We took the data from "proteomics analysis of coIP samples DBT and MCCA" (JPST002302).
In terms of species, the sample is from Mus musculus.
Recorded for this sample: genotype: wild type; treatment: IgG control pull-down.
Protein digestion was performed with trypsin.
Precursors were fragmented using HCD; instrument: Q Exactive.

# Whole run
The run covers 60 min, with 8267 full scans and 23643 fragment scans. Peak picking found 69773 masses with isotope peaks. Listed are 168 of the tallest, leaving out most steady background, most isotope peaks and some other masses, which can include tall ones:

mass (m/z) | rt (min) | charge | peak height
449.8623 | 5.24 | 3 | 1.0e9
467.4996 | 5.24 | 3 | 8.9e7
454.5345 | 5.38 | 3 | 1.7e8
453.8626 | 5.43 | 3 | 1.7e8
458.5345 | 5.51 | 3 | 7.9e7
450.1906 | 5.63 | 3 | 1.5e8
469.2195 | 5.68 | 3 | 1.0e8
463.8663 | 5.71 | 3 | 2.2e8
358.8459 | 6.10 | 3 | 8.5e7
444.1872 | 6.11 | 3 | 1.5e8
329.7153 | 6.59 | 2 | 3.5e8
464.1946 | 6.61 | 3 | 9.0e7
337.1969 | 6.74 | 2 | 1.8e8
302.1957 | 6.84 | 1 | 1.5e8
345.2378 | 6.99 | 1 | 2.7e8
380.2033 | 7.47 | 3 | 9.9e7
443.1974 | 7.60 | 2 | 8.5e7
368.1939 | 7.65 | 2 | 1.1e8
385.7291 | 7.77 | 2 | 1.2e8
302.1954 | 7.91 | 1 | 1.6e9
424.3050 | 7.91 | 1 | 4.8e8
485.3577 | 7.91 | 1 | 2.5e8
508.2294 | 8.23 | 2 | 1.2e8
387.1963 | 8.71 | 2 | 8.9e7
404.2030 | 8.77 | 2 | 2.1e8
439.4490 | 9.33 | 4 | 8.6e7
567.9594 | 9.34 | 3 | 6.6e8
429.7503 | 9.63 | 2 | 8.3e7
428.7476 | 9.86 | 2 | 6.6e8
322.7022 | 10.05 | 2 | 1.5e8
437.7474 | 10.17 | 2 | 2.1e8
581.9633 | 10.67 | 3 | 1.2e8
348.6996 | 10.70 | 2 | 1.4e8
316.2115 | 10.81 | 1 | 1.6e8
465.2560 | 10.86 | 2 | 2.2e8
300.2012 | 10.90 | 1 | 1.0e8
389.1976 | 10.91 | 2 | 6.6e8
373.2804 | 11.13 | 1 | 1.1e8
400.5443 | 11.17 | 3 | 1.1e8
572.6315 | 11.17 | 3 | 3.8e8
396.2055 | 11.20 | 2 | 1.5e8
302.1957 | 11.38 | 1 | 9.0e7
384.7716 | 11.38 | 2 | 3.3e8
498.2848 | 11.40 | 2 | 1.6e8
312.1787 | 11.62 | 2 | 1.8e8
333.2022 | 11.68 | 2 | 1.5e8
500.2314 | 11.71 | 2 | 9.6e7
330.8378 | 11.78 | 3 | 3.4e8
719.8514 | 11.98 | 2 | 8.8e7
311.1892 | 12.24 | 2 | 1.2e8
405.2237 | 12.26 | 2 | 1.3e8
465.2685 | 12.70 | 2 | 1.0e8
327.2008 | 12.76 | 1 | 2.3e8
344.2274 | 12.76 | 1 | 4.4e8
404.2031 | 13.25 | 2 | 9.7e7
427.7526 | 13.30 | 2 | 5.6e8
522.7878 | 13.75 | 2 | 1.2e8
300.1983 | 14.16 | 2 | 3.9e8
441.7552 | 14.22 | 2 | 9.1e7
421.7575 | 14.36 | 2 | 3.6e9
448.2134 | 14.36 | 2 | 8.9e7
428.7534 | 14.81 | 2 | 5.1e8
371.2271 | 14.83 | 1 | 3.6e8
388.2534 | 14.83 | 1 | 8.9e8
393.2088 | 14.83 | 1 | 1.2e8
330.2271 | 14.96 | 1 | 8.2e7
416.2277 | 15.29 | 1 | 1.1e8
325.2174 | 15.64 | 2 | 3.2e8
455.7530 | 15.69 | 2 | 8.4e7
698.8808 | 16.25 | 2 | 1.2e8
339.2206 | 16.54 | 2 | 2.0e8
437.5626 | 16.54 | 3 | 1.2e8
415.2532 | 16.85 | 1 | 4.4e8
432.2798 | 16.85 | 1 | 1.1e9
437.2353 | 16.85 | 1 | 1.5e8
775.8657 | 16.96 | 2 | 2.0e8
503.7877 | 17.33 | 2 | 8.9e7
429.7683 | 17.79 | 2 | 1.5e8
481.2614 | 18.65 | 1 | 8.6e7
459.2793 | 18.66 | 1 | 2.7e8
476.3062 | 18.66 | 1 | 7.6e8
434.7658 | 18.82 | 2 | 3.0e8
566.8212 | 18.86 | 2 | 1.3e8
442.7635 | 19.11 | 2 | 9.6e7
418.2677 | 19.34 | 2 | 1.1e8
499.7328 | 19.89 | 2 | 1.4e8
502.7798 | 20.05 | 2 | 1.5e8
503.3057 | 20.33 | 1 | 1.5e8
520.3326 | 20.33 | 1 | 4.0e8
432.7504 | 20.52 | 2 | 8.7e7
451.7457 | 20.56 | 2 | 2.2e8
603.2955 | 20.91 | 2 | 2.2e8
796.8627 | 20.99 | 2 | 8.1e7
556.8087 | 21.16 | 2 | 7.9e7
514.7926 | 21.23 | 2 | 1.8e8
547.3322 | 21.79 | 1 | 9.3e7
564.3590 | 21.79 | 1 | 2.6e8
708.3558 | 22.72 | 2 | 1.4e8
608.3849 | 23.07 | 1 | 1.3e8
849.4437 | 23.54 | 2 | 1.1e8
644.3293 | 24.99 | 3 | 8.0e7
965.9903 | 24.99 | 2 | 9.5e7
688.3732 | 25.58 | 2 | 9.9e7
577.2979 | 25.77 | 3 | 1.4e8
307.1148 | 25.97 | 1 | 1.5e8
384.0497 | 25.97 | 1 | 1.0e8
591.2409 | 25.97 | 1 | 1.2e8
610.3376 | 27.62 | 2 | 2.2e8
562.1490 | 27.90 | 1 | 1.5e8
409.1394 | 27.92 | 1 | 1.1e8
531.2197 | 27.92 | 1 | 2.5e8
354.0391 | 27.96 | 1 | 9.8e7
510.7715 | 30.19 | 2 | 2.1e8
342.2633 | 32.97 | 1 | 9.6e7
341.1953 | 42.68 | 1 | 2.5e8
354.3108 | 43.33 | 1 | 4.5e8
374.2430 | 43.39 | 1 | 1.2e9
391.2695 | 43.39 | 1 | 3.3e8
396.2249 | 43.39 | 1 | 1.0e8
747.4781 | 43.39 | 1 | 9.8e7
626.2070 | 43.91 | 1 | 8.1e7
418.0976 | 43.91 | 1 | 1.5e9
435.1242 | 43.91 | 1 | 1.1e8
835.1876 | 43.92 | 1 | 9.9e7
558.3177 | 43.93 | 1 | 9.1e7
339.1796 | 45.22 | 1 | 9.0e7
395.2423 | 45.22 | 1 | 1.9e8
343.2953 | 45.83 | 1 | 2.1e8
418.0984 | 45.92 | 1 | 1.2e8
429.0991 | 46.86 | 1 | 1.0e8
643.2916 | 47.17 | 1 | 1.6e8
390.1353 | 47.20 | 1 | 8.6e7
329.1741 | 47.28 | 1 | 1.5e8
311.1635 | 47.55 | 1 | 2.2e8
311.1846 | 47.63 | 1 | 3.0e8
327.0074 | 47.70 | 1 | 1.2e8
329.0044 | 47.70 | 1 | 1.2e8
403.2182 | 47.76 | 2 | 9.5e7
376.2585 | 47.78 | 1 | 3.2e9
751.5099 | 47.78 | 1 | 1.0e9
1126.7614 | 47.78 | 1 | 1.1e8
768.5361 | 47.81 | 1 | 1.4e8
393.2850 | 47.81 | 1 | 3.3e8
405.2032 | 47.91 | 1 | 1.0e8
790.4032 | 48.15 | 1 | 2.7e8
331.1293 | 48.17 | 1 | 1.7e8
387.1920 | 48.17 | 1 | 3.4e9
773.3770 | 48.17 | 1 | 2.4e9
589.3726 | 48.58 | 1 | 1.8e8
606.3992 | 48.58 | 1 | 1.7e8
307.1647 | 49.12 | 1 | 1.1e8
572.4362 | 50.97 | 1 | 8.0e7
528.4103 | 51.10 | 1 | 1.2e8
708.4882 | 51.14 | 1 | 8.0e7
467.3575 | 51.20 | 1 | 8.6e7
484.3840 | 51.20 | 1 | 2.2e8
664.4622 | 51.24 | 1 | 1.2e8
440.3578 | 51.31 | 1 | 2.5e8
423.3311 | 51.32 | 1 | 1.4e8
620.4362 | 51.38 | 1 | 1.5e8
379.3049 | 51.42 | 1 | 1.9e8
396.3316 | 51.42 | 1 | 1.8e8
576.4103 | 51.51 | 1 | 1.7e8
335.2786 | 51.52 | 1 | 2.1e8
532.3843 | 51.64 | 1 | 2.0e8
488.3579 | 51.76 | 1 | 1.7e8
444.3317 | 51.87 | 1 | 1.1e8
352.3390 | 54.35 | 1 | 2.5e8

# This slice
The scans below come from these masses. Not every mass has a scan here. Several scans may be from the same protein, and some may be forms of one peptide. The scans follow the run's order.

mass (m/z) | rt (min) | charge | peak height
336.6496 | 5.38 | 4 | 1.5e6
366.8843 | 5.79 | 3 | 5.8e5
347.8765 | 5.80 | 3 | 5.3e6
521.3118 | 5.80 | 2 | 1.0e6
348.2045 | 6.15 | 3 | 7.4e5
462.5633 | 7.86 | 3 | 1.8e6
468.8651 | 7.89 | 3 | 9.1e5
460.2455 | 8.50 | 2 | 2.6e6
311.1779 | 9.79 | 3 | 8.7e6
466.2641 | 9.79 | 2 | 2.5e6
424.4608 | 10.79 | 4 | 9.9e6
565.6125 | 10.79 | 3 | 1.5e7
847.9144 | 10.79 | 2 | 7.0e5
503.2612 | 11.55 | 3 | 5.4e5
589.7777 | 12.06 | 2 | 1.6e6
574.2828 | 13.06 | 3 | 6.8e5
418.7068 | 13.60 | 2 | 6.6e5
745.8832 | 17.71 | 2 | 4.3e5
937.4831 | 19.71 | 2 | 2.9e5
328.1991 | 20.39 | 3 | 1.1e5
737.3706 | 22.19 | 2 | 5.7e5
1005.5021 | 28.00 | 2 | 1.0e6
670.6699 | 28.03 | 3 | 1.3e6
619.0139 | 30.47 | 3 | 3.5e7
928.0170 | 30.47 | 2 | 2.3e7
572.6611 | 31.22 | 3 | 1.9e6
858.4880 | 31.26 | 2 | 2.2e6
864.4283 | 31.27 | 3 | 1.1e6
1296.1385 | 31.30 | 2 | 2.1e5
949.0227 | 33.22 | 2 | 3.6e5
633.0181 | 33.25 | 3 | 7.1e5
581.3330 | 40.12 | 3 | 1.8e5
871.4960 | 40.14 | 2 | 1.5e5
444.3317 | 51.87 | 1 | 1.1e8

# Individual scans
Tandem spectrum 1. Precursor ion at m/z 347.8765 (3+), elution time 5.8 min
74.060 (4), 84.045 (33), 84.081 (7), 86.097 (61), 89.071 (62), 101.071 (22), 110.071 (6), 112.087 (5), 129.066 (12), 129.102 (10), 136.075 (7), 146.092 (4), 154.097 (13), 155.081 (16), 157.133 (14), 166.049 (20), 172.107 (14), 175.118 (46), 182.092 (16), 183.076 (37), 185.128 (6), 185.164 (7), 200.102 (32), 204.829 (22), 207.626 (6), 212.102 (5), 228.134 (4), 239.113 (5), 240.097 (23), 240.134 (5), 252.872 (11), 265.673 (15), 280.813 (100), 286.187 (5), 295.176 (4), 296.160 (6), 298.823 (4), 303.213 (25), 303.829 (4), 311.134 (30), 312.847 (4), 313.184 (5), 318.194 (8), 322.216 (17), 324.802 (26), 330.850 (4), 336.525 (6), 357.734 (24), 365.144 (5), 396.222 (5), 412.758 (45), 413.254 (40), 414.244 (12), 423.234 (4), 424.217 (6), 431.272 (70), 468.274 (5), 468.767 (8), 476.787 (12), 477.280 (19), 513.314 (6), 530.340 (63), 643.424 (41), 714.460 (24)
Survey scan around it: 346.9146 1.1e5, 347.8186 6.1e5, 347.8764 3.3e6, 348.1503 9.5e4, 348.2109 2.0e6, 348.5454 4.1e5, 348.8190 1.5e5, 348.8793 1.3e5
Proposed peptides:
1) AQQALVQKR 99%
Ions assigned:
mz,ion
175.118,y1+ +R
303.213,y2+ +K
431.272,y3+ +Q
530.340,y4+ +V
265.673,y4++
643.424,y5+ +L
322.216,y5++
714.460,y6+ +A
357.734,y6++
200.102,b2+ +AQ
286.187,y2-NH3+
414.244,y3-NH3+
207.626,y3-NH3++
513.314,y4-NH3+
413.254,y7-NH3++
477.280,y8-NH3++
182.092,b2-H2O+
183.076,b2-NH3+
311.134,b3-NH3+
172.107,a2+
157.133,AL-CO internal
185.128,AL internal
228.134,VQ internal
313.184,QAL internal
84.045,imm Q-NH3
84.081,imm K-NH3
86.097,imm L/I
101.071,imm Q
112.087,imm R-NH3

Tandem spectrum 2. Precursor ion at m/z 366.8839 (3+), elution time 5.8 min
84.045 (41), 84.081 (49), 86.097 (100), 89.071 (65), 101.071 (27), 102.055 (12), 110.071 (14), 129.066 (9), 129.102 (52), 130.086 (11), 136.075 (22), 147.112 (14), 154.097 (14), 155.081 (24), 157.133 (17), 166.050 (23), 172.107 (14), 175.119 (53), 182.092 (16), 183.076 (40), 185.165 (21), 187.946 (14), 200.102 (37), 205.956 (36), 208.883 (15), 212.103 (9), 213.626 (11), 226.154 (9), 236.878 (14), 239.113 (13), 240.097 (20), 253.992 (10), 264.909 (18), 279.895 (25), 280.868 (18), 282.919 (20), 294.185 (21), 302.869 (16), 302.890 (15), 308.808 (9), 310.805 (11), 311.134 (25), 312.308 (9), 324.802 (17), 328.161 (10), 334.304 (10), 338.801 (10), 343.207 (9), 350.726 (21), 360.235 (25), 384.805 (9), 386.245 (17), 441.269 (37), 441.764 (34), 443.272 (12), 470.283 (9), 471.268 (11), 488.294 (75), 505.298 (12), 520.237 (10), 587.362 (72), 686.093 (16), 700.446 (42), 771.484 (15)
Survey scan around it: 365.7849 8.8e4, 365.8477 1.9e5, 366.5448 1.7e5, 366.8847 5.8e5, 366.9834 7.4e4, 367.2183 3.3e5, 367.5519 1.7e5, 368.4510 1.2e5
Against scan 1, the neutral mass is about 57.02 Da heavier. The peaks in common include that scan's b2+ and y1+. Moved by the same mass, divided by the ion's charge: that scan's y2+ to 360.235, y3+ to 488.294, y4+ to 587.362, y4++ to 294.185, y5+ to 700.446.
Proposed peptides:
1) AQQALVQK[Carbamidomethyl]R 90%
Ions assigned:
mz,ion
175.119,y1+ +R
360.235,y2+ +K[Carbamidomethyl]
488.294,y3+ +Q
587.362,y4+ +V
294.185,y4++
700.446,y5+ +L
350.726,y5++
771.484,y6+ +A
386.245,y6++
200.102,b2+ +AQ
328.161,b3+ +Q
343.207,y2-NH3+
470.283,y3-H2O+
471.268,y3-NH3+
441.764,y7-NH3++
182.092,b2-H2O+
183.076,b2-NH3+
311.134,b3-NH3+
172.107,a2+
84.045,imm Q-NH3
86.097,imm L/I
101.071,imm Q

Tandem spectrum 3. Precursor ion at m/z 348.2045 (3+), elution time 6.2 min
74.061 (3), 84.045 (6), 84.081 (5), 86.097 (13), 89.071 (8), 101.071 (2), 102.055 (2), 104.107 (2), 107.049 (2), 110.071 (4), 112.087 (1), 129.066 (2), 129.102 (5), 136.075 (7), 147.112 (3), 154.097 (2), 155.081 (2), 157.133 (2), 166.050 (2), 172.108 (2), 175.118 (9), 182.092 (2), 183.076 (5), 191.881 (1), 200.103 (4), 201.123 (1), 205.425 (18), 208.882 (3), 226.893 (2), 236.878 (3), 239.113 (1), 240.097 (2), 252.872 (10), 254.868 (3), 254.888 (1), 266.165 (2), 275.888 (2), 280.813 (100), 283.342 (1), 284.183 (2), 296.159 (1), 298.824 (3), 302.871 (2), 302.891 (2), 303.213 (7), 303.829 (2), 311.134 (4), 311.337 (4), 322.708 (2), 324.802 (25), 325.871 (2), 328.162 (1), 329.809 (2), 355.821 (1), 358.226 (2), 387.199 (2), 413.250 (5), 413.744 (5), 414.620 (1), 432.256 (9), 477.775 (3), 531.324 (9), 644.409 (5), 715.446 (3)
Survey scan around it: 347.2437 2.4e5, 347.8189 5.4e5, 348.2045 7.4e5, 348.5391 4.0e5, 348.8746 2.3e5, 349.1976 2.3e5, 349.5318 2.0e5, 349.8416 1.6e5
Relative to scan 1, this peptide measures about 0.98 Da heavier. The peaks in common include scan 1's b2+, y1+ and y2+. Moved by the same mass, divided by the ion's charge: scan 1's y3+ to 432.256, y4+ to 531.324, y4++ to 266.165, y5+ to 644.409, y5++ to 322.708.
Proposed peptides:
1) AQQALVQ[Deamidated]KR 99%
Ions assigned:
mz,ion
175.118,y1+ +R
303.213,y2+ +K
432.256,y3+ +Q[Deamidated]
531.324,y4+ +V
266.165,y4++
644.409,y5+ +L
322.708,y5++
715.446,y6+ +A
358.226,y6++
200.103,b2+ +AQ
328.162,b3+ +Q
413.744,y7-NH3++
477.775,y8-NH3++
182.092,b2-H2O+
183.076,b2-NH3+
311.134,b3-NH3+
172.108,a2+
84.045,imm Q-NH3
84.081,imm K-NH3
86.097,imm L/I
101.071,imm Q
112.087,imm R-NH3

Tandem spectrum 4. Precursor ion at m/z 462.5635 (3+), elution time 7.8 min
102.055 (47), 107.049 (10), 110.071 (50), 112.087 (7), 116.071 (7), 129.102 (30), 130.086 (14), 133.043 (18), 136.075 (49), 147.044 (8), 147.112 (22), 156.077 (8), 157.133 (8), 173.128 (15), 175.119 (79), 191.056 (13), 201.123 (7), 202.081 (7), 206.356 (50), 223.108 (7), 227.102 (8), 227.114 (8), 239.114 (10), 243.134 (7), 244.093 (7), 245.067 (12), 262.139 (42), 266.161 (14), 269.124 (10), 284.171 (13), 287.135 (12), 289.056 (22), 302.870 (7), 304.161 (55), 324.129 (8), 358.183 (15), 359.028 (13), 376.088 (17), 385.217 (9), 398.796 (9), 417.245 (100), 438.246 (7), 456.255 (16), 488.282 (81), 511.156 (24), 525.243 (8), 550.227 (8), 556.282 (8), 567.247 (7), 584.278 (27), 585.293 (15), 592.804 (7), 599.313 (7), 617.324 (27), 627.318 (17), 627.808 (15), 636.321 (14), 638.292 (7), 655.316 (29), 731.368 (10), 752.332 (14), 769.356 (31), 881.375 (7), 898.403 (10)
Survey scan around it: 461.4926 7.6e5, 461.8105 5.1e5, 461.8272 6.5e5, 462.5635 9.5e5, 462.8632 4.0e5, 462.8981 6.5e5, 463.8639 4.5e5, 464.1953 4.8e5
Proposed peptides:
1) NSRPEANEALER 99%
Ions assigned:
mz,ion
175.119,y1+ +R
304.161,y2+ +E
417.245,y3+ +L
488.282,y4+ +A
617.324,y5+ +E
731.368,y6+ +N
592.804,y10++
636.321,y11++ +S
202.081,b2+ +NS
358.183,b3+ +R
584.278,b5+ +PE
655.316,b6+ +A
769.356,b7+ +N
898.403,b8+ +E
287.135,y2-NH3+
599.313,y5-H2O+
627.318,y11-H2O++
627.808,y11-NH3++
567.247,b5-NH3+
638.292,b6-NH3+
752.332,b7-NH3+
881.375,b8-NH3+
556.282,a5+
227.102,PE internal
243.134,LE internal
244.093,NE internal
102.055,imm E
112.087,imm R-NH3

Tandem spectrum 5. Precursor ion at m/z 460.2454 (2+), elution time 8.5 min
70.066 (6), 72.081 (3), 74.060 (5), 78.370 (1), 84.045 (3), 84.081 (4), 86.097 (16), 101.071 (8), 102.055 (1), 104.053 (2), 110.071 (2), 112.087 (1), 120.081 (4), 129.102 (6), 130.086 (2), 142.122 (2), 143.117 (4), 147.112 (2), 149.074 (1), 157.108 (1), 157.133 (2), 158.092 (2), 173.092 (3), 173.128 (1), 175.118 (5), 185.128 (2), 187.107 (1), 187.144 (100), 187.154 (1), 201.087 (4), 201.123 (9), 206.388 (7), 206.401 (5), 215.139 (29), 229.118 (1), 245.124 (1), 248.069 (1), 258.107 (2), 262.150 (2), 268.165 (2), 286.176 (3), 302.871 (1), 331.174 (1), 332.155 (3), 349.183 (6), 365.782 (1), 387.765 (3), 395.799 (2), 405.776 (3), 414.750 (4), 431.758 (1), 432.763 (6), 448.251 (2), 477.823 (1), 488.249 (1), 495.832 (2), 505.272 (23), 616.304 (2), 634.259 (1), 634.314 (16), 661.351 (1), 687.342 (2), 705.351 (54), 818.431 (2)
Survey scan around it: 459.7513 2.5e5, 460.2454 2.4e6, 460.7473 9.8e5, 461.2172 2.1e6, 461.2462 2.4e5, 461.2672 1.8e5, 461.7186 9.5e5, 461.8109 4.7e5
Proposed peptides:
1) TLAEGVSSR 75%
Ions assigned:
mz,ion
175.118,y1+ +R
262.150,y2+ +S
349.183,y3+ +S
448.251,y4+ +V
505.272,y5+ +G
634.314,y6+ +E
705.351,y7+ +A
818.431,y8+ +L
215.139,b2+ +TL
286.176,b3+ +A
157.108,y1-H2O+
158.092,y1-NH3+
245.124,y2-NH3+
331.174,y3-H2O+
332.155,y3-NH3+
488.249,y5-NH3+
616.304,y6-H2O+
687.342,y7-H2O+
268.165,b3-H2O+
74.060,a1+
187.144,a2+
157.133,LA-CO internal
173.092,AE-CO internal
185.128,LA internal
187.107,VS internal
201.087,AE internal
258.107,AEG internal
72.081,imm V
84.045,imm E-H2O
86.097,imm L/I
102.055,imm E
112.087,imm R-NH3

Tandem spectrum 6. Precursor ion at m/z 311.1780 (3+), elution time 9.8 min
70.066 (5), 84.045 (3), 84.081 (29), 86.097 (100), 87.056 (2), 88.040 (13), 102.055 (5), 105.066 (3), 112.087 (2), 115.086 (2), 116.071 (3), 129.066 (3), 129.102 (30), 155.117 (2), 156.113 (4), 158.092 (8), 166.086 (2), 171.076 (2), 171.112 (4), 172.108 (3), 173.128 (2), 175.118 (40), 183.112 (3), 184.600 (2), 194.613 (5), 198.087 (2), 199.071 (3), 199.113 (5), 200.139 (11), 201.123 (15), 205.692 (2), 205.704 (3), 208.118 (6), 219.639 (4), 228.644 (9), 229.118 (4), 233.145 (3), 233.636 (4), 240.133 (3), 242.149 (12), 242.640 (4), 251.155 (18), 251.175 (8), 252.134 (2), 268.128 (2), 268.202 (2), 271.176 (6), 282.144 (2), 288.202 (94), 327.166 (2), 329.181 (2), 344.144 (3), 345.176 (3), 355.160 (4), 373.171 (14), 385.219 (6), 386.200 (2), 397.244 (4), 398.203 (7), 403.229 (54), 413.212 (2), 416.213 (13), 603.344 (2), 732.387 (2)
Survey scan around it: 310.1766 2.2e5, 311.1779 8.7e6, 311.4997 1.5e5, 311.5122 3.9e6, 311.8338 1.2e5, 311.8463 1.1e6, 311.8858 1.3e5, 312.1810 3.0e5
Proposed peptides:
1) AKESLDLR 99%
Ions assigned:
mz,ion
175.118,y1+ +R
288.202,y2+ +L
403.229,y3+ +D
603.344,y5+ +SL
732.387,y6+ +E
200.139,b2+ +AK
329.181,b3+ +E
416.213,b4+ +S
158.092,y1-NH3+
271.176,y2-NH3+
385.219,y3-H2O+
386.200,y3-NH3+
183.112,b2-NH3+
398.203,b4-H2O+
173.128,SL-CO internal
201.123,SL internal
229.118,LD internal
327.166,KES-H2O internal
345.176,KES internal
84.045,imm E-H2O
84.081,imm K-NH3
86.097,imm L/I
88.040,imm D
102.055,imm E
112.087,imm R-NH3

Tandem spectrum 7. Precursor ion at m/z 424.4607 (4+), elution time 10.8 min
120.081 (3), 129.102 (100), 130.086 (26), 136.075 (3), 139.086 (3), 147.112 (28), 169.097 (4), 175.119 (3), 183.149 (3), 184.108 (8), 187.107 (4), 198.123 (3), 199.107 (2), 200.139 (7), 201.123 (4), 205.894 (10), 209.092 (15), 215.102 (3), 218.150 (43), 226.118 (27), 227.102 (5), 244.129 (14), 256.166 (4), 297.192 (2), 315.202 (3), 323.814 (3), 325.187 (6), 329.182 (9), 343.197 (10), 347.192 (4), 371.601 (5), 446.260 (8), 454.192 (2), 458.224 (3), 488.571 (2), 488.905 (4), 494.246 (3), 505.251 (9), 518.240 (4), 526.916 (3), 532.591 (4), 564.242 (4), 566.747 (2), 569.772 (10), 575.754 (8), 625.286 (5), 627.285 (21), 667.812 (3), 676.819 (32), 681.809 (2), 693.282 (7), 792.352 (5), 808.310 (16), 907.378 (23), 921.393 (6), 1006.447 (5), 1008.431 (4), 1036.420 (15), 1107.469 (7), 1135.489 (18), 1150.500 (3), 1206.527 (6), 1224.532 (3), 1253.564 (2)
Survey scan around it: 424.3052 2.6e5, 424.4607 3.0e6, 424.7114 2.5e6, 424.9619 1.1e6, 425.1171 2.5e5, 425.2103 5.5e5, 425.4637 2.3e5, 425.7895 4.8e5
Proposed peptides:
1) VDKVDEERYDVEAK 99%
Ions assigned:
mz,ion
147.112,y1+ +K
218.150,y2+ +A
347.192,y3+ +E
446.260,y4+ +V
505.251,y8++
569.772,y9++ +E
1253.564,y10+ +D
627.285,y10++
676.819,y11++ +V
494.246,y12+++ +K
532.591,y13+++ +D
215.102,b2+ +VD
343.197,b3+ +K
625.286,b10++
129.102,y1-H2O+
130.086,y1-NH3+
200.139,y2-H2O+
201.123,y2-NH3+
329.182,y3-H2O+
667.812,y11-H2O++
325.187,b3-H2O+
187.107,a2+
315.202,a3+
458.224,DKVD internal
564.242,ERYD internal
136.075,imm Y

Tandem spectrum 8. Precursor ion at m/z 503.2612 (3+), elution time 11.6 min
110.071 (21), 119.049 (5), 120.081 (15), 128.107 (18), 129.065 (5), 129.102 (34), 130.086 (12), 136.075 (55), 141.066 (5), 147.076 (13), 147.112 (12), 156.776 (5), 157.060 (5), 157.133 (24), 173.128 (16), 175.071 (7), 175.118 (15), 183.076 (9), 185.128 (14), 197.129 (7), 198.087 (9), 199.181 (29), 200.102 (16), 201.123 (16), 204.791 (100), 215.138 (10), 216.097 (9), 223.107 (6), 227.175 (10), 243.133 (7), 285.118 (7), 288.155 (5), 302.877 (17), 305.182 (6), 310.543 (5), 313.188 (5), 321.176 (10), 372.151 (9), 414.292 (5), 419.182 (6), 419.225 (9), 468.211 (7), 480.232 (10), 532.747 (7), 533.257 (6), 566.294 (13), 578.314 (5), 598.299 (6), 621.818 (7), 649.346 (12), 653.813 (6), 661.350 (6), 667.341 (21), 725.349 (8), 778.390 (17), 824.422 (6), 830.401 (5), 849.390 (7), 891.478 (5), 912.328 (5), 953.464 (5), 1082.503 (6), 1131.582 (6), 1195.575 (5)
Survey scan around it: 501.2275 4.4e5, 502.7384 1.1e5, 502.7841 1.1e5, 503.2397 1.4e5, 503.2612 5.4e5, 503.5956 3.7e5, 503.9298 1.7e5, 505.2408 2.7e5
Proposed peptides:
1) IAQLEEVKQ[Deamidated]SSM[Oxidation]K 99%
Ions assigned:
mz,ion
147.112,y1+ +K
468.211,y4+ +SSM[Oxidation]
725.349,y6+ +KQ[Deamidated]
824.422,y7+ +V
953.464,y8+ +E
1082.503,y9+ +E
1195.575,y10+ +L
598.299,y10++
185.128,b2+ +IA
313.188,b3+ +Q
129.102,y1-H2O+
130.086,y1-NH3+
533.257,y5-CH4SO+
661.350,y6-CH4SO+
532.747,y9-H2O++
1131.582,y10-CH4SO+
566.294,y10-CH4SO++
653.813,y11-NH3++
667.341,b6-NH3+
157.133,a2+

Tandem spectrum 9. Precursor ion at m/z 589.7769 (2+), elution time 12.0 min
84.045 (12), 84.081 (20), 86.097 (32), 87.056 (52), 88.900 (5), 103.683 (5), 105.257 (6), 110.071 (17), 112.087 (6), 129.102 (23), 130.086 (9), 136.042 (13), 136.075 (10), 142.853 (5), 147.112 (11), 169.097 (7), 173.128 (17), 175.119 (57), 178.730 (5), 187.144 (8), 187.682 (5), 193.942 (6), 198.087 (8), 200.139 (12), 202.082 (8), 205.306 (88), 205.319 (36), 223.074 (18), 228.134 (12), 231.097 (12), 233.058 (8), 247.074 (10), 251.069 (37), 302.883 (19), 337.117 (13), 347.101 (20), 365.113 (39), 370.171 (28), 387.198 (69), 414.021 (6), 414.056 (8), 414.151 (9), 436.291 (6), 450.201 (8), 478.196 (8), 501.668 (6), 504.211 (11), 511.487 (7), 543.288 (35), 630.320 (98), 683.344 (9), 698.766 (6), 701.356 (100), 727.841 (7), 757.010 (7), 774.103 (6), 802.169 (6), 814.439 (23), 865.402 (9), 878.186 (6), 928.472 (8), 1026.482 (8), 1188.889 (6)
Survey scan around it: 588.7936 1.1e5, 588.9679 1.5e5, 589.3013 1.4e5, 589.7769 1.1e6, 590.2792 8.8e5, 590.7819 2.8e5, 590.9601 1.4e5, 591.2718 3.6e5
Proposed peptides:
1) M[Dioxidation]SNLASGVPDR 90%
Ions assigned:
mz,ion
175.119,y1+ +R
387.198,y3+ +PD
543.288,y5+ +GV
630.320,y6+ +S
701.356,y7+ +A
814.439,y8+ +L
251.069,b2+ +M[Dioxidation]S
365.113,b3+ +N
478.196,b4+ +L
370.171,y3-NH3+
683.344,y7-H2O+
233.058,b2-H2O+
347.101,b3-H2O+
136.042,a1+
223.074,a2+
337.117,a3+
450.201,a4+
200.139,NL-CO internal
202.082,SN internal
228.134,NL internal
86.097,imm L/I
87.056,imm N
112.087,imm R-NH3

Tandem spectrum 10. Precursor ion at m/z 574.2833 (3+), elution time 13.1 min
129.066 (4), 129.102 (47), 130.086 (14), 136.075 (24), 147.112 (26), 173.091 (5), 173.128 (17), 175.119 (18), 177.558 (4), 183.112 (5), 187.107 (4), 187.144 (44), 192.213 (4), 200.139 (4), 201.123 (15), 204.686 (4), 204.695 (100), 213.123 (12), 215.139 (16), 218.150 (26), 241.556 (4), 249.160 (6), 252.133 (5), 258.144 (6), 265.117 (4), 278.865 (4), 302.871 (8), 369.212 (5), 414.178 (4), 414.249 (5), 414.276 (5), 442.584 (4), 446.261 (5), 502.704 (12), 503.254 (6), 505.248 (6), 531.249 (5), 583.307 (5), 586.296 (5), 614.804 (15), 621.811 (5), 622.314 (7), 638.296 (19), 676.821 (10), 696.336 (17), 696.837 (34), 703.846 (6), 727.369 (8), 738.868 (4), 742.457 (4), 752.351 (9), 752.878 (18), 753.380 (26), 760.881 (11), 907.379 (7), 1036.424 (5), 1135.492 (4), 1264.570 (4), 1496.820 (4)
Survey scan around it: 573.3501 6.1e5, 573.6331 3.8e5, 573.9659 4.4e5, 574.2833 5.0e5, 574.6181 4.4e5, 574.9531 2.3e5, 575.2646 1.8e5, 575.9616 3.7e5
Proposed peptides:
1) [Delta:H(2)C(2)]-VDKVDEERYDVEAK 40%
Ions assigned:
mz,ion
147.112,y1+ +K
218.150,y2+ +A
446.261,y4+ +VE
505.248,y8++
676.821,y11++ +VDE
369.212,b3+ +[Delta:H(2)C(2)]-VDK
583.307,b5+ +VD
638.296,b10++
752.351,b12++ +VE
129.102,y1-H2O+
130.086,y1-NH3+
200.139,y2-H2O+
201.123,y2-NH3+
213.123,a2+
136.075,imm Y

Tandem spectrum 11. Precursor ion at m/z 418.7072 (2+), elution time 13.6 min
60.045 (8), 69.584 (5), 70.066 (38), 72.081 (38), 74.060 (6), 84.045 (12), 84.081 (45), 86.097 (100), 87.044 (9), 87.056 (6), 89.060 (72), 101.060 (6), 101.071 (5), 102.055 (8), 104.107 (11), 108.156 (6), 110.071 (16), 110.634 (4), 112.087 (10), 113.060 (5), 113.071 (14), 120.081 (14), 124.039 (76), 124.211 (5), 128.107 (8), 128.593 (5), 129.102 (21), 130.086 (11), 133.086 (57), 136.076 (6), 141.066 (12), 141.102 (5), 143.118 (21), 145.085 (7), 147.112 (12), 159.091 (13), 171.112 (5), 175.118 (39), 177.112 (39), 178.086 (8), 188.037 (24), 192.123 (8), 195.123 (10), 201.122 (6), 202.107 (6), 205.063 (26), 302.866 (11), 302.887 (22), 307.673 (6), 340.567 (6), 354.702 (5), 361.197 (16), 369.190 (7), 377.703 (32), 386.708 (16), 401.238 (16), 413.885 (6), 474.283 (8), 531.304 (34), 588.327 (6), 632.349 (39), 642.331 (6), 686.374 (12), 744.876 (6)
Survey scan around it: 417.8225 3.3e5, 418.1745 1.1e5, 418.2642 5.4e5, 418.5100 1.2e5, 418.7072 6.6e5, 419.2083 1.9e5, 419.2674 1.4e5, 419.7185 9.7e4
Proposed peptides:
1) GM[Oxidation]TGIWR 85%
Ions assigned:
mz,ion
175.118,y1+ +R
361.197,y2+ +W
474.283,y3+ +I
531.304,y4+ +G
632.349,y5+ +T
205.063,b2+ +GM[Oxidation]
307.673,y5-H2O++
141.066,b2-CH4SO+
386.708,precursor-CH4SO++
74.060,imm T
86.097,imm L/I
112.087,imm R-NH3
159.091,imm W

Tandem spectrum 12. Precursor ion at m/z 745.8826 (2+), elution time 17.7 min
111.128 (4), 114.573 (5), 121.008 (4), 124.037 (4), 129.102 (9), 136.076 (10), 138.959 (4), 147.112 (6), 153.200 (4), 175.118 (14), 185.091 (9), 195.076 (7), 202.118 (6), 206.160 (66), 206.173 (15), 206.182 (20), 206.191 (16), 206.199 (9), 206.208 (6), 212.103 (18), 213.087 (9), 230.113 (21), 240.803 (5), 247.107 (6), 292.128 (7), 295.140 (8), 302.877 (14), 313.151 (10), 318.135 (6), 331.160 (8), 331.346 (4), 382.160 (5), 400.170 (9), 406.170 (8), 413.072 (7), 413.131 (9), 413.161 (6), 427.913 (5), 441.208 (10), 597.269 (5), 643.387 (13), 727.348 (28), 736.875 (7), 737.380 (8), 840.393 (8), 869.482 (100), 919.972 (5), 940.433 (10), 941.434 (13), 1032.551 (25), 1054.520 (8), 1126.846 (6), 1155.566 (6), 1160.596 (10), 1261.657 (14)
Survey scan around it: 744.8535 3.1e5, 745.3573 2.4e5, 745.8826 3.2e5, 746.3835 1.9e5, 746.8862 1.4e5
Proposed peptides:
1) QTTQYPEANALVR 99%
Ions assigned:
mz,ion
175.118,y1+ +R
643.387,y6+
869.482,y8+ +PE
1032.551,y9+ +Y
1160.596,y10+ +Q
1261.657,y11+ +T
230.113,b2+ +QT
331.160,b3+ +T
212.103,b2-H2O+
213.087,b2-NH3+
313.151,b3-H2O+
441.208,b4-H2O+
202.118,a2+
736.875,precursor-H2O++
292.128,QY internal
136.076,imm Y
737.380,precursor-H2O++ isotope

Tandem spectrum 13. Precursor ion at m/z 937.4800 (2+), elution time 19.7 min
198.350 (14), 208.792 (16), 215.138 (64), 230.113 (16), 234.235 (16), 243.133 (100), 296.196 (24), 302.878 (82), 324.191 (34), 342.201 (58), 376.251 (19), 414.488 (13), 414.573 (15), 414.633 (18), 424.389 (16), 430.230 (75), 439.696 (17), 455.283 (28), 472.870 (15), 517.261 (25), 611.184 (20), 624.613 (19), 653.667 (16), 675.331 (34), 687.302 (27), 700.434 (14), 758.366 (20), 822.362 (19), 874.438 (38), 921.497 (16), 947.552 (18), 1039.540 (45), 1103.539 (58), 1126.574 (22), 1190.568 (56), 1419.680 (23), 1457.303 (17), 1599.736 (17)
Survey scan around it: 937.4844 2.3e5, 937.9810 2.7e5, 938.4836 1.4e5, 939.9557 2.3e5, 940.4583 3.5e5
Proposed peptides:
1) Q[Deamidated]IVLTQSPAIM[Oxidation]SASPGEK 50%
2) Q[Deamidated]IVLTQSPALM[Oxidation]SASPGEK 50%
Ions assigned for the first candidate:
mz,ion
430.230,y4+
517.261,y5+ +S
675.331,y7+ +SA
822.362,y8+ +M[Oxidation]
1103.539,y11+ +PAI
1190.568,y12+ +S
1419.680,y14+ +TQ
243.133,b2+ +Q[Deamidated]I
342.201,b3+ +V
455.283,b4+ +L
1039.540,y11-CH4SO+
1126.574,y12-CH4SO+
758.366,y15-NH3++
324.191,b3-H2O+
921.497,b9-H2O+
215.138,a2+
230.113,TQ internal

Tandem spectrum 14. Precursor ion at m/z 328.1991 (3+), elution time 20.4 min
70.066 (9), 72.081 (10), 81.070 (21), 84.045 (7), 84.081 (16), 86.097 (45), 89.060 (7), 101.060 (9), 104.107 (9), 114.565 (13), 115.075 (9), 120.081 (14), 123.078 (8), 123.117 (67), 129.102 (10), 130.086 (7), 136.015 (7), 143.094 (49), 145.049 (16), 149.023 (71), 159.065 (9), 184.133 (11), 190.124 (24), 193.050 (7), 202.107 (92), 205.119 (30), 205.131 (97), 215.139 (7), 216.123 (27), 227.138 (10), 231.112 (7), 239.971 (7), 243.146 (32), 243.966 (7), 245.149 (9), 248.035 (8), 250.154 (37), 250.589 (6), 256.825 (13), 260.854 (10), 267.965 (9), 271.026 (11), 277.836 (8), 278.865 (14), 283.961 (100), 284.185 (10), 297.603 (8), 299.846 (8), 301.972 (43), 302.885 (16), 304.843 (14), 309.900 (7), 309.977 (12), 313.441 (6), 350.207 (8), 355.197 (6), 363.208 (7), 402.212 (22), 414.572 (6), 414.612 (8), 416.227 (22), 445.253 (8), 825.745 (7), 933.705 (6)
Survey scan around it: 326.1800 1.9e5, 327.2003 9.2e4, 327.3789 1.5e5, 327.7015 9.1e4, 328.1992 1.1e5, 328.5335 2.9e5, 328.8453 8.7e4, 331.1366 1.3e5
Proposed peptides: unassigned

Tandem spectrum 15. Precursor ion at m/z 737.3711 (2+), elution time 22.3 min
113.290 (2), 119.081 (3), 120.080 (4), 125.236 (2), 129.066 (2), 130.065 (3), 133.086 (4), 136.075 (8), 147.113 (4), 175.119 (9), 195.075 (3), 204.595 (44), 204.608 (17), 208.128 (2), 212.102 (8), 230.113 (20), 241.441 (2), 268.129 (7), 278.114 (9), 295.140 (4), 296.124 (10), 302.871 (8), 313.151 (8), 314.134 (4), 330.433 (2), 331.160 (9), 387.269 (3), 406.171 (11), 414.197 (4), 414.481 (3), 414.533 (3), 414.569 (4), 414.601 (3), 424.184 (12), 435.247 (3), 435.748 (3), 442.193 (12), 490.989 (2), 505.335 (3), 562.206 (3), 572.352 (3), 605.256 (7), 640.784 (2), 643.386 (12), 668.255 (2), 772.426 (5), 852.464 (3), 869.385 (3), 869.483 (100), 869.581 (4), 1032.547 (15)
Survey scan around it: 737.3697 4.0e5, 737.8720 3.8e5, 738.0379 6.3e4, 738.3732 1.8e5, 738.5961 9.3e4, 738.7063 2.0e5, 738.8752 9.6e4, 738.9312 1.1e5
Against scan 12, this peptide measures about 17.02 Da lighter. Recurring here: scan 12's y1+, y6+, y8+ and y9+. Shifted by that mass: that scan's b3+ to 314.134.
Proposed peptides:
1) [Gln->pyro-Glu]-QTTQYPEANALVR 99%
Ions assigned:
mz,ion
175.119,y1+ +R
387.269,y3+ +LV
572.352,y5+ +NA
643.386,y6+ +A
772.426,y7+ +E
869.483,y8+ +P
435.247,y8++
1032.547,y9+ +Y
314.134,b3+ +[Gln->pyro-Glu]-QTT
442.193,b4+ +Q
605.256,b5+ +Y
852.464,y8-NH3+
195.075,b2-H2O+
296.124,b3-H2O+
424.184,b4-H2O+
414.197,a4+
212.102,TQ-H2O internal
230.113,TQ internal
313.151,TTQ-H2O internal
331.160,TTQ internal
136.075,imm Y

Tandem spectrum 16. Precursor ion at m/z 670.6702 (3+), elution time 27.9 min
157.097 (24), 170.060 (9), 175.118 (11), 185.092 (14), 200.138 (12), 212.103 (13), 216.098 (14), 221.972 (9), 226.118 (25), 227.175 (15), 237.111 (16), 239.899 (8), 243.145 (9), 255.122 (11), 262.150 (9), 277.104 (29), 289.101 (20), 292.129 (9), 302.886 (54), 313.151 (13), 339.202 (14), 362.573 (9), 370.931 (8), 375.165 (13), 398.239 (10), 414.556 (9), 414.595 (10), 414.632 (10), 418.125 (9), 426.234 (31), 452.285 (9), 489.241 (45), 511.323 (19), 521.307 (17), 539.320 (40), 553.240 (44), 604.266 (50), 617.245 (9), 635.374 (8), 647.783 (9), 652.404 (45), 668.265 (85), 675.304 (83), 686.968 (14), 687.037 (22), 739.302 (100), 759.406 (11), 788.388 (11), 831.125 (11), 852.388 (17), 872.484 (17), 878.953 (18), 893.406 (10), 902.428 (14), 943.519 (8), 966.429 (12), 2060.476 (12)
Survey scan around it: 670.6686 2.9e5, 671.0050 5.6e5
Proposed peptides:
1) SPQLLIYGATNLADGM[Oxidation]SSR 99%
Ions assigned:
mz,ion
175.118,y1+ +R
262.150,y2+ +S
553.240,y5+ +GM[Oxidation]S
668.265,y6+ +D
739.302,y7+ +A
852.388,y8+ +L
966.429,y9+ +N
185.092,b2+ +SP
313.151,b3+ +Q
426.234,b4+ +L
539.320,b5+ +L
652.404,b6+ +I
872.484,b8+ +YG
943.519,b9+ +A
489.241,y5-CH4SO+
604.266,y6-CH4SO+
675.304,y7-CH4SO+
788.388,y8-CH4SO+
902.428,y9-CH4SO+
521.307,b5-H2O+
635.374,b6-NH3+
157.097,a2+
398.239,a4+
511.323,a5+
216.098,TN internal
226.118,PQ internal
227.175,LL internal
292.129,YGA internal
339.202,PQL internal
452.285,PQLL internal

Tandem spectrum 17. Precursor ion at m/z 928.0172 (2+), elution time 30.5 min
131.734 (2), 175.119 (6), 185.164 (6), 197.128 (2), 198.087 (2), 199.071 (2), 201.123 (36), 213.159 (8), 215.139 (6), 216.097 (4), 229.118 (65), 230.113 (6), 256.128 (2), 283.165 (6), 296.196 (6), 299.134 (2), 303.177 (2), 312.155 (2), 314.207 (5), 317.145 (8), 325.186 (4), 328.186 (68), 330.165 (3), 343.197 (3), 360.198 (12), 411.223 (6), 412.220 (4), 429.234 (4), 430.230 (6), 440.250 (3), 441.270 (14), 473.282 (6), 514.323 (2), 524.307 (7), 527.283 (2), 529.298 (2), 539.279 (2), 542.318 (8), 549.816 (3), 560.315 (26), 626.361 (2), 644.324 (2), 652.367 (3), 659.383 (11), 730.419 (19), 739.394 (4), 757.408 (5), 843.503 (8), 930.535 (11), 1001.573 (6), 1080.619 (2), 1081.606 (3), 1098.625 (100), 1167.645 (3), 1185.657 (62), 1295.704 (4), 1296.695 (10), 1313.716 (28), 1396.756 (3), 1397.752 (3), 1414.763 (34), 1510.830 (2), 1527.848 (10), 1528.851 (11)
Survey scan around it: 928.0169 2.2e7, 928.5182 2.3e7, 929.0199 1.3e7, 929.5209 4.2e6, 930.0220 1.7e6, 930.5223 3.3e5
Proposed peptides:
1) DIVLTQSPASLAVSLGQR 99%
Ions assigned:
mz,ion
175.119,y1+ +R
303.177,y2+ +Q
360.198,y3+ +G
473.282,y4+ +L
560.315,y5+ +S
659.383,y6+ +V
730.419,y7+ +A
843.503,y8+ +L
930.535,y9+ +S
1001.573,y10+ +A
1098.625,y11+ +P
549.816,y11++
1185.657,y12+ +S
1313.716,y13+ +Q
1414.763,y14+ +T
1527.848,y15+ +L
229.118,b2+ +DI
328.186,b3+ +V
441.270,b4+ +L
542.318,b5+ +T
757.408,b7+ +QS
1080.619,y11-H2O+
1081.606,y11-NH3+
1167.645,y12-H2O+
1296.695,y13-NH3+
1396.756,y14-H2O+
1510.830,y15-NH3+
524.307,b5-H2O+
652.367,b6-H2O+
739.394,b7-H2O+
201.123,a2+
514.323,a5+
185.164,IV-CO internal
197.128,LT-H2O internal
198.087,QS-H2O internal
213.159,IV internal
215.139,LT internal
216.097,QS internal
230.113,TQ internal
256.128,SPA internal
296.196,VLT-H2O internal
299.134,TQS-H2O internal
314.207,VLT internal
317.145,TQS internal
325.186,LTQ-H2O internal
343.197,LTQ internal
430.230,LTQS internal
440.250,PASLA internal
1397.752,y14-H2O+ isotope
1528.851,y15+ isotope

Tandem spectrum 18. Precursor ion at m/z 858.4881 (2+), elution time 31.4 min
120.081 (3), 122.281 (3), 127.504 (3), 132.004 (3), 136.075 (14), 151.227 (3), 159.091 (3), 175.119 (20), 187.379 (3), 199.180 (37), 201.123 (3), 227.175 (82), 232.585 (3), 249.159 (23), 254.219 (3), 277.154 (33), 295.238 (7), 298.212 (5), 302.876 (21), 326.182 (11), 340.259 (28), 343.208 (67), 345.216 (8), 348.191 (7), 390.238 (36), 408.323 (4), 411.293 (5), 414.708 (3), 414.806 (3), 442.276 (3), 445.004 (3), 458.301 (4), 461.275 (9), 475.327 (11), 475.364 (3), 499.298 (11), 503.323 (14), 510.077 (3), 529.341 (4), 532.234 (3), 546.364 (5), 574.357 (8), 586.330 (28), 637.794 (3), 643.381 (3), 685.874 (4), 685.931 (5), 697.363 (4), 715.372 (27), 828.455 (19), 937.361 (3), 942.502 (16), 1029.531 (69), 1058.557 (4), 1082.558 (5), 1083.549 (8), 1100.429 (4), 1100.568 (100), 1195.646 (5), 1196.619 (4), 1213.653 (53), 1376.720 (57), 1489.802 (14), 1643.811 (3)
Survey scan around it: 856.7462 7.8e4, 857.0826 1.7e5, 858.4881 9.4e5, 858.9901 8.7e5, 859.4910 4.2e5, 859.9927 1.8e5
Proposed peptides:
1) LLIYLASNLESGVPAR 99%
Ions assigned:
mz,ion
175.119,y1+ +R
343.208,y3+ +PA
442.276,y4+ +V
499.298,y5+ +G
586.330,y6+ +S
715.372,y7+ +E
828.455,y8+ +L
942.502,y9+ +N
1029.531,y10+ +S
1100.568,y11+ +A
1213.653,y12+ +L
1376.720,y13+ +Y
1489.802,y14+ +I
227.175,b2+ +LL
340.259,b3+ +I
503.323,b4+ +Y
326.182,y3-NH3+
697.363,y7-H2O+
1082.558,y11-H2O+
1083.549,y11-NH3+
1195.646,y12-H2O+
1196.619,y12-NH3+
199.180,a2+
475.327,a4+
249.159,IY-CO internal
277.154,IY internal
348.191,YLA internal
390.238,LIY internal
461.275,IYLA internal
136.075,imm Y

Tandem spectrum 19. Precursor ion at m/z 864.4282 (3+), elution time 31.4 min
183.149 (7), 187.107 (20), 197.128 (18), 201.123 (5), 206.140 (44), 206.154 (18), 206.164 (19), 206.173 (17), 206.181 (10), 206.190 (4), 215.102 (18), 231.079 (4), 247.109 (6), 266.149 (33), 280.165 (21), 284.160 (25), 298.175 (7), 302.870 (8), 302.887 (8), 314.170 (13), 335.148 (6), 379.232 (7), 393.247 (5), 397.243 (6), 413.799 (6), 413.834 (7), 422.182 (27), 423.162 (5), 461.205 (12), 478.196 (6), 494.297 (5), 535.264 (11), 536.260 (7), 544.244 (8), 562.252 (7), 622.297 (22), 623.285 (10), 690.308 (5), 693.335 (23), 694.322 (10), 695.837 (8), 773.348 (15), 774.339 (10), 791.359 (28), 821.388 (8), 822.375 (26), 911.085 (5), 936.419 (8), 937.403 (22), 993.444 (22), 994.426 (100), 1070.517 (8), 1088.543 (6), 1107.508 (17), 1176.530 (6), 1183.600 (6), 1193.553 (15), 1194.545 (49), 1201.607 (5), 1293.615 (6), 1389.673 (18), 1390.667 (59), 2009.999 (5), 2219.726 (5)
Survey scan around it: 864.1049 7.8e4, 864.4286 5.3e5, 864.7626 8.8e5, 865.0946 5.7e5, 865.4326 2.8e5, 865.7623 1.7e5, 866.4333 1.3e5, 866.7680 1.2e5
Proposed peptides:
1) DVVM[Oxidation]TQTPLSLPVSLGDQ[Deamidated]ASISC[Carbamidomethyl]R 98%
Ions assigned:
mz,ion
335.148,y2+ +C[Carbamidomethyl]R
422.182,y3+ +S
535.264,y4+ +I
622.297,y5+ +S
693.335,y6+ +A
822.375,y7+ +Q[Deamidated]
937.403,y8+ +D
994.426,y9+ +G
1107.508,y10+ +L
1194.545,y11+ +S
1293.615,y12+ +V
1390.667,y13+ +P
695.837,y13++
215.102,b2+ +DV
314.170,b3+ +V
461.205,b4+ +M[Oxidation]
562.252,b5+ +T
690.308,b6+ +Q
791.359,b7+ +T
1201.607,b11+
1176.530,y11-H2O+
544.244,b5-H2O+
773.348,b7-H2O+
774.339,b7-NH3+
1070.517,b10-H2O+
1183.600,b11-H2O+
187.107,a2+
197.128,PV internal
201.123,LS internal
247.109,VM[Oxidation] internal
266.149,PVS-H2O internal
280.165,PLS-H2O internal
284.160,PVS internal
298.175,PLS internal
397.243,SLPV internal
478.196,M[Oxidation]TQT internal

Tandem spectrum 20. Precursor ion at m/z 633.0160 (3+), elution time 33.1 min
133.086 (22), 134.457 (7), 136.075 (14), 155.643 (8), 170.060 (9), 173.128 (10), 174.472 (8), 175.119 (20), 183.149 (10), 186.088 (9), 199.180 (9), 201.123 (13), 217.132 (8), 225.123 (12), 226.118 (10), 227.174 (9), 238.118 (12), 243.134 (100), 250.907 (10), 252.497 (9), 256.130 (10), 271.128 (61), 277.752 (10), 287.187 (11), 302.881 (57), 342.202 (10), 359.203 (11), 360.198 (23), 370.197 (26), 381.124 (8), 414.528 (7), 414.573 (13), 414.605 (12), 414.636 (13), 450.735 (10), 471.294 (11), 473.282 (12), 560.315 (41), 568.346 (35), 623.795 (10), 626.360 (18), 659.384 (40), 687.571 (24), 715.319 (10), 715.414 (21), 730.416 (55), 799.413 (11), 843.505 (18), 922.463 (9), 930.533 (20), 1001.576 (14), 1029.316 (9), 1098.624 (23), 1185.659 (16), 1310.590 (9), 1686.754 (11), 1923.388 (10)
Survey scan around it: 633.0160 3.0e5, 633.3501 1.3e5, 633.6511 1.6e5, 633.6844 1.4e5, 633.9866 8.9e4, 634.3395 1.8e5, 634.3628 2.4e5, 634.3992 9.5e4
Against scan 17, this peptide measures about 42.01 Da heavier. Recurring here: that scan's y5+, y6+, y7+, y8+, y9+, y10+, y11+ and y12+. Shifted by that mass: that scan's b2+ to 271.128, b3+ to 370.197, b7+ to 799.413.
Proposed peptides:
1) [Acetyl]-DIVLTQSPASLAVSLGQR 99%
Ions assigned:
mz,ion
175.119,y1+ +R
360.198,y3+ +GQ
473.282,y4+ +L
560.315,y5+ +S
659.384,y6+ +V
730.416,y7+ +A
843.505,y8+ +L
930.533,y9+ +S
1001.576,y10+ +A
1098.624,y11+ +P
1185.659,y12+ +S
271.128,b2+ +[Acetyl]-DI
370.197,b3+ +V
799.413,b7+
243.134,a2+
342.202,a3+
173.128,SL-CO internal
186.088,GQ internal
201.123,SL internal
238.118,SPA-H2O internal
256.130,SPA internal

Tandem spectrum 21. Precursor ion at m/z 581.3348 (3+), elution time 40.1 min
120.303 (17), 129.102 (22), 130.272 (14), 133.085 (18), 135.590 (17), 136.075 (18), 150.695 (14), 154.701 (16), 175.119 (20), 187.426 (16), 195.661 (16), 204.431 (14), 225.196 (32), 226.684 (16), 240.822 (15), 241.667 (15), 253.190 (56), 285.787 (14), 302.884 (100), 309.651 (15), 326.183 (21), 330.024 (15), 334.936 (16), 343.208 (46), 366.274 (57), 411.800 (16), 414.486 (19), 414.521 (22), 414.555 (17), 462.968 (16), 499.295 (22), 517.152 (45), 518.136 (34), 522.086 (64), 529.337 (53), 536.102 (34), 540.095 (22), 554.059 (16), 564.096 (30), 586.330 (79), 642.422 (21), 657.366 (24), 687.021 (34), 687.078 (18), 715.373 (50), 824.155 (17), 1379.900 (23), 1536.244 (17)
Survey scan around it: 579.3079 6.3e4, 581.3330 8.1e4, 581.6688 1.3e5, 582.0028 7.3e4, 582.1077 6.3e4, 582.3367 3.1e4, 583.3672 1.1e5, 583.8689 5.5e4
Relative to scan 18, this peptide measures about 26.02 Da heavier. The peaks in common include scan 18's y1+, y3+, y5+, y6+ and y7+. Moved by the same mass: scan 18's b2+ to 253.190, b3+ to 366.274, b4+ to 529.337.
Proposed peptides:
1) [Delta:H(2)C(2)]-LLIYLASNLESGVPAR 90%
Ions assigned:
mz,ion
175.119,y1+ +R
343.208,y3+ +PA
499.295,y5+ +GV
586.330,y6+ +S
715.373,y7+ +E
253.190,b2+ +[Delta:H(2)C(2)]-LL
366.274,b3+ +I
529.337,b4+ +Y
642.422,b5+ +L
326.183,y3-NH3+
225.196,a2+
136.075,imm Y

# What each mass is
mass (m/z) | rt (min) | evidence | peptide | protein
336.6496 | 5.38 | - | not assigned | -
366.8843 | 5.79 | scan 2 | AQQALVQK[Carbamidomethyl]R | Atp5pb
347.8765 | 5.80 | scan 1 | AQQALVQKR | Atp5pb
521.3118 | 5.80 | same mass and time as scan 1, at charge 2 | AQQALVQKR | Atp5pb
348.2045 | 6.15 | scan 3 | AQQALVQ[Deamidated]KR | Atp5pb
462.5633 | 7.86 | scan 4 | NSRPEANEALER | Clic4
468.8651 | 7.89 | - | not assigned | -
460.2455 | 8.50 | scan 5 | TLAEGVSSR (uncertain) | -
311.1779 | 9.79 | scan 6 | AKESLDLR | Tnni3
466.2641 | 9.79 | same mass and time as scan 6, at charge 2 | AKESLDLR | Tnni3
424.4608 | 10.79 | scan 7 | VDKVDEERYDVEAK | Tnni3
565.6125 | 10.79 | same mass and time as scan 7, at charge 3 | VDKVDEERYDVEAK | Tnni3
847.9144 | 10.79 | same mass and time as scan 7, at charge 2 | VDKVDEERYDVEAK | Tnni3
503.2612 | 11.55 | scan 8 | IAQLEEVKQ[Deamidated]SSM[Oxidation]K | Atp5pb
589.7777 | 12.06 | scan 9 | M[Dioxidation]SNLASGVPDR | Ig kappa chain V-II region 17S29.1 (P03976)
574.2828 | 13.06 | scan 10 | [Delta:H(2)C(2)]-VDKVDEERYDVEAK (only a guess) | Tnni3, if the peptide is right
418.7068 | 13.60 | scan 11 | GM[Oxidation]TGIWR | Clic4
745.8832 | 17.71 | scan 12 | QTTQYPEANALVR | C1qc
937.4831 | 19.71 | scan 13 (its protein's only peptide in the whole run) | Q[Deamidated]IVLTQSPAIM[Oxidation]SASPGEK (I or L uncertain) | Igkv4-57 (rests on one peptide)
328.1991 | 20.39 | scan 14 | not assigned | -
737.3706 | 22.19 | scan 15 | [Gln->pyro-Glu]-QTTQYPEANALVR | C1qc
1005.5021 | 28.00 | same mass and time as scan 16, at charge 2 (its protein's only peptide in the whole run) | SPQLLIYGATNLADGM[Oxidation]SSR | Igkv12-89 (rests on one peptide)
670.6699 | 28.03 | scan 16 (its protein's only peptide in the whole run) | SPQLLIYGATNLADGM[Oxidation]SSR | Igkv12-89 (rests on one peptide)
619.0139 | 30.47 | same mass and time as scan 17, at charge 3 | DIVLTQSPASLAVSLGQR | Ig kappa chain V-III region PC 6684 (P01670)
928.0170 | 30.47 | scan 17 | DIVLTQSPASLAVSLGQR | Ig kappa chain V-III region PC 6684 (P01670)
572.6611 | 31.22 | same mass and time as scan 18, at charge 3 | LLIYLASNLESGVPAR | Ig kappa chain V-III region PC 6684 (P01670)
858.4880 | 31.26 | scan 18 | LLIYLASNLESGVPAR | Ig kappa chain V-III region PC 6684 (P01670)
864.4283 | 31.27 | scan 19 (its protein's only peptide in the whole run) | DVVM[Oxidation]TQTPLSLPVSLGDQ[Deamidated]ASISC[Carbamidomethyl]R | Ig kappa chain V-II region 26-10 (P01631) (rests on one peptide)
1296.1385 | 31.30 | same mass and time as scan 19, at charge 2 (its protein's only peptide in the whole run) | DVVM[Oxidation]TQTPLSLPVSLGDQ[Deamidated]ASISC[Carbamidomethyl]R | Ig kappa chain V-II region 26-10 (P01631) (rests on one peptide)
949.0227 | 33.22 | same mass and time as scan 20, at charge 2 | [Acetyl]-DIVLTQSPASLAVSLGQR | Ig kappa chain V-III region PC 6684 (P01670)
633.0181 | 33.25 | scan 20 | [Acetyl]-DIVLTQSPASLAVSLGQR | Ig kappa chain V-III region PC 6684 (P01670)
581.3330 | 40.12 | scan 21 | [Delta:H(2)C(2)]-LLIYLASNLESGVPAR | Ig kappa chain V-III region PC 6684 (P01670)
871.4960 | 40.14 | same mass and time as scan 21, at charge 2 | [Delta:H(2)C(2)]-LLIYLASNLESGVPAR | Ig kappa chain V-III region PC 6684 (P01670)
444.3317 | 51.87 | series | likely an ethoxylated polymer, in a series with steps of C2H4O | -

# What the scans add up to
- Scans 1, 2, 3 and 8: 2 peptides of ATP synthase peripheral stalk subunit b, mitochondrial (Atp5pb, Q9CQQ7). These scans cover residues 132-144 and 155-163 of its 256 residues.
- Scans 4 and 11: 2 peptides of Chloride intracellular channel protein 4 (Clic4, Q9QYB1). These scans cover residues 131-142 and 213-219 of its 253 residues.
- Scans 6 and 7: 2 peptides of Troponin I, cardiac muscle (Tnni3, P48787). These scans cover residues 105-118 and 164-171 of its 211 residues. Scan 10 may belong here too.
- Scans 17, 18, 20 and 21: 2 peptides of Ig kappa chain V-III region PC 6684 (P01670). These scans cover residues 1-18 and 50-65 of its 111 residues.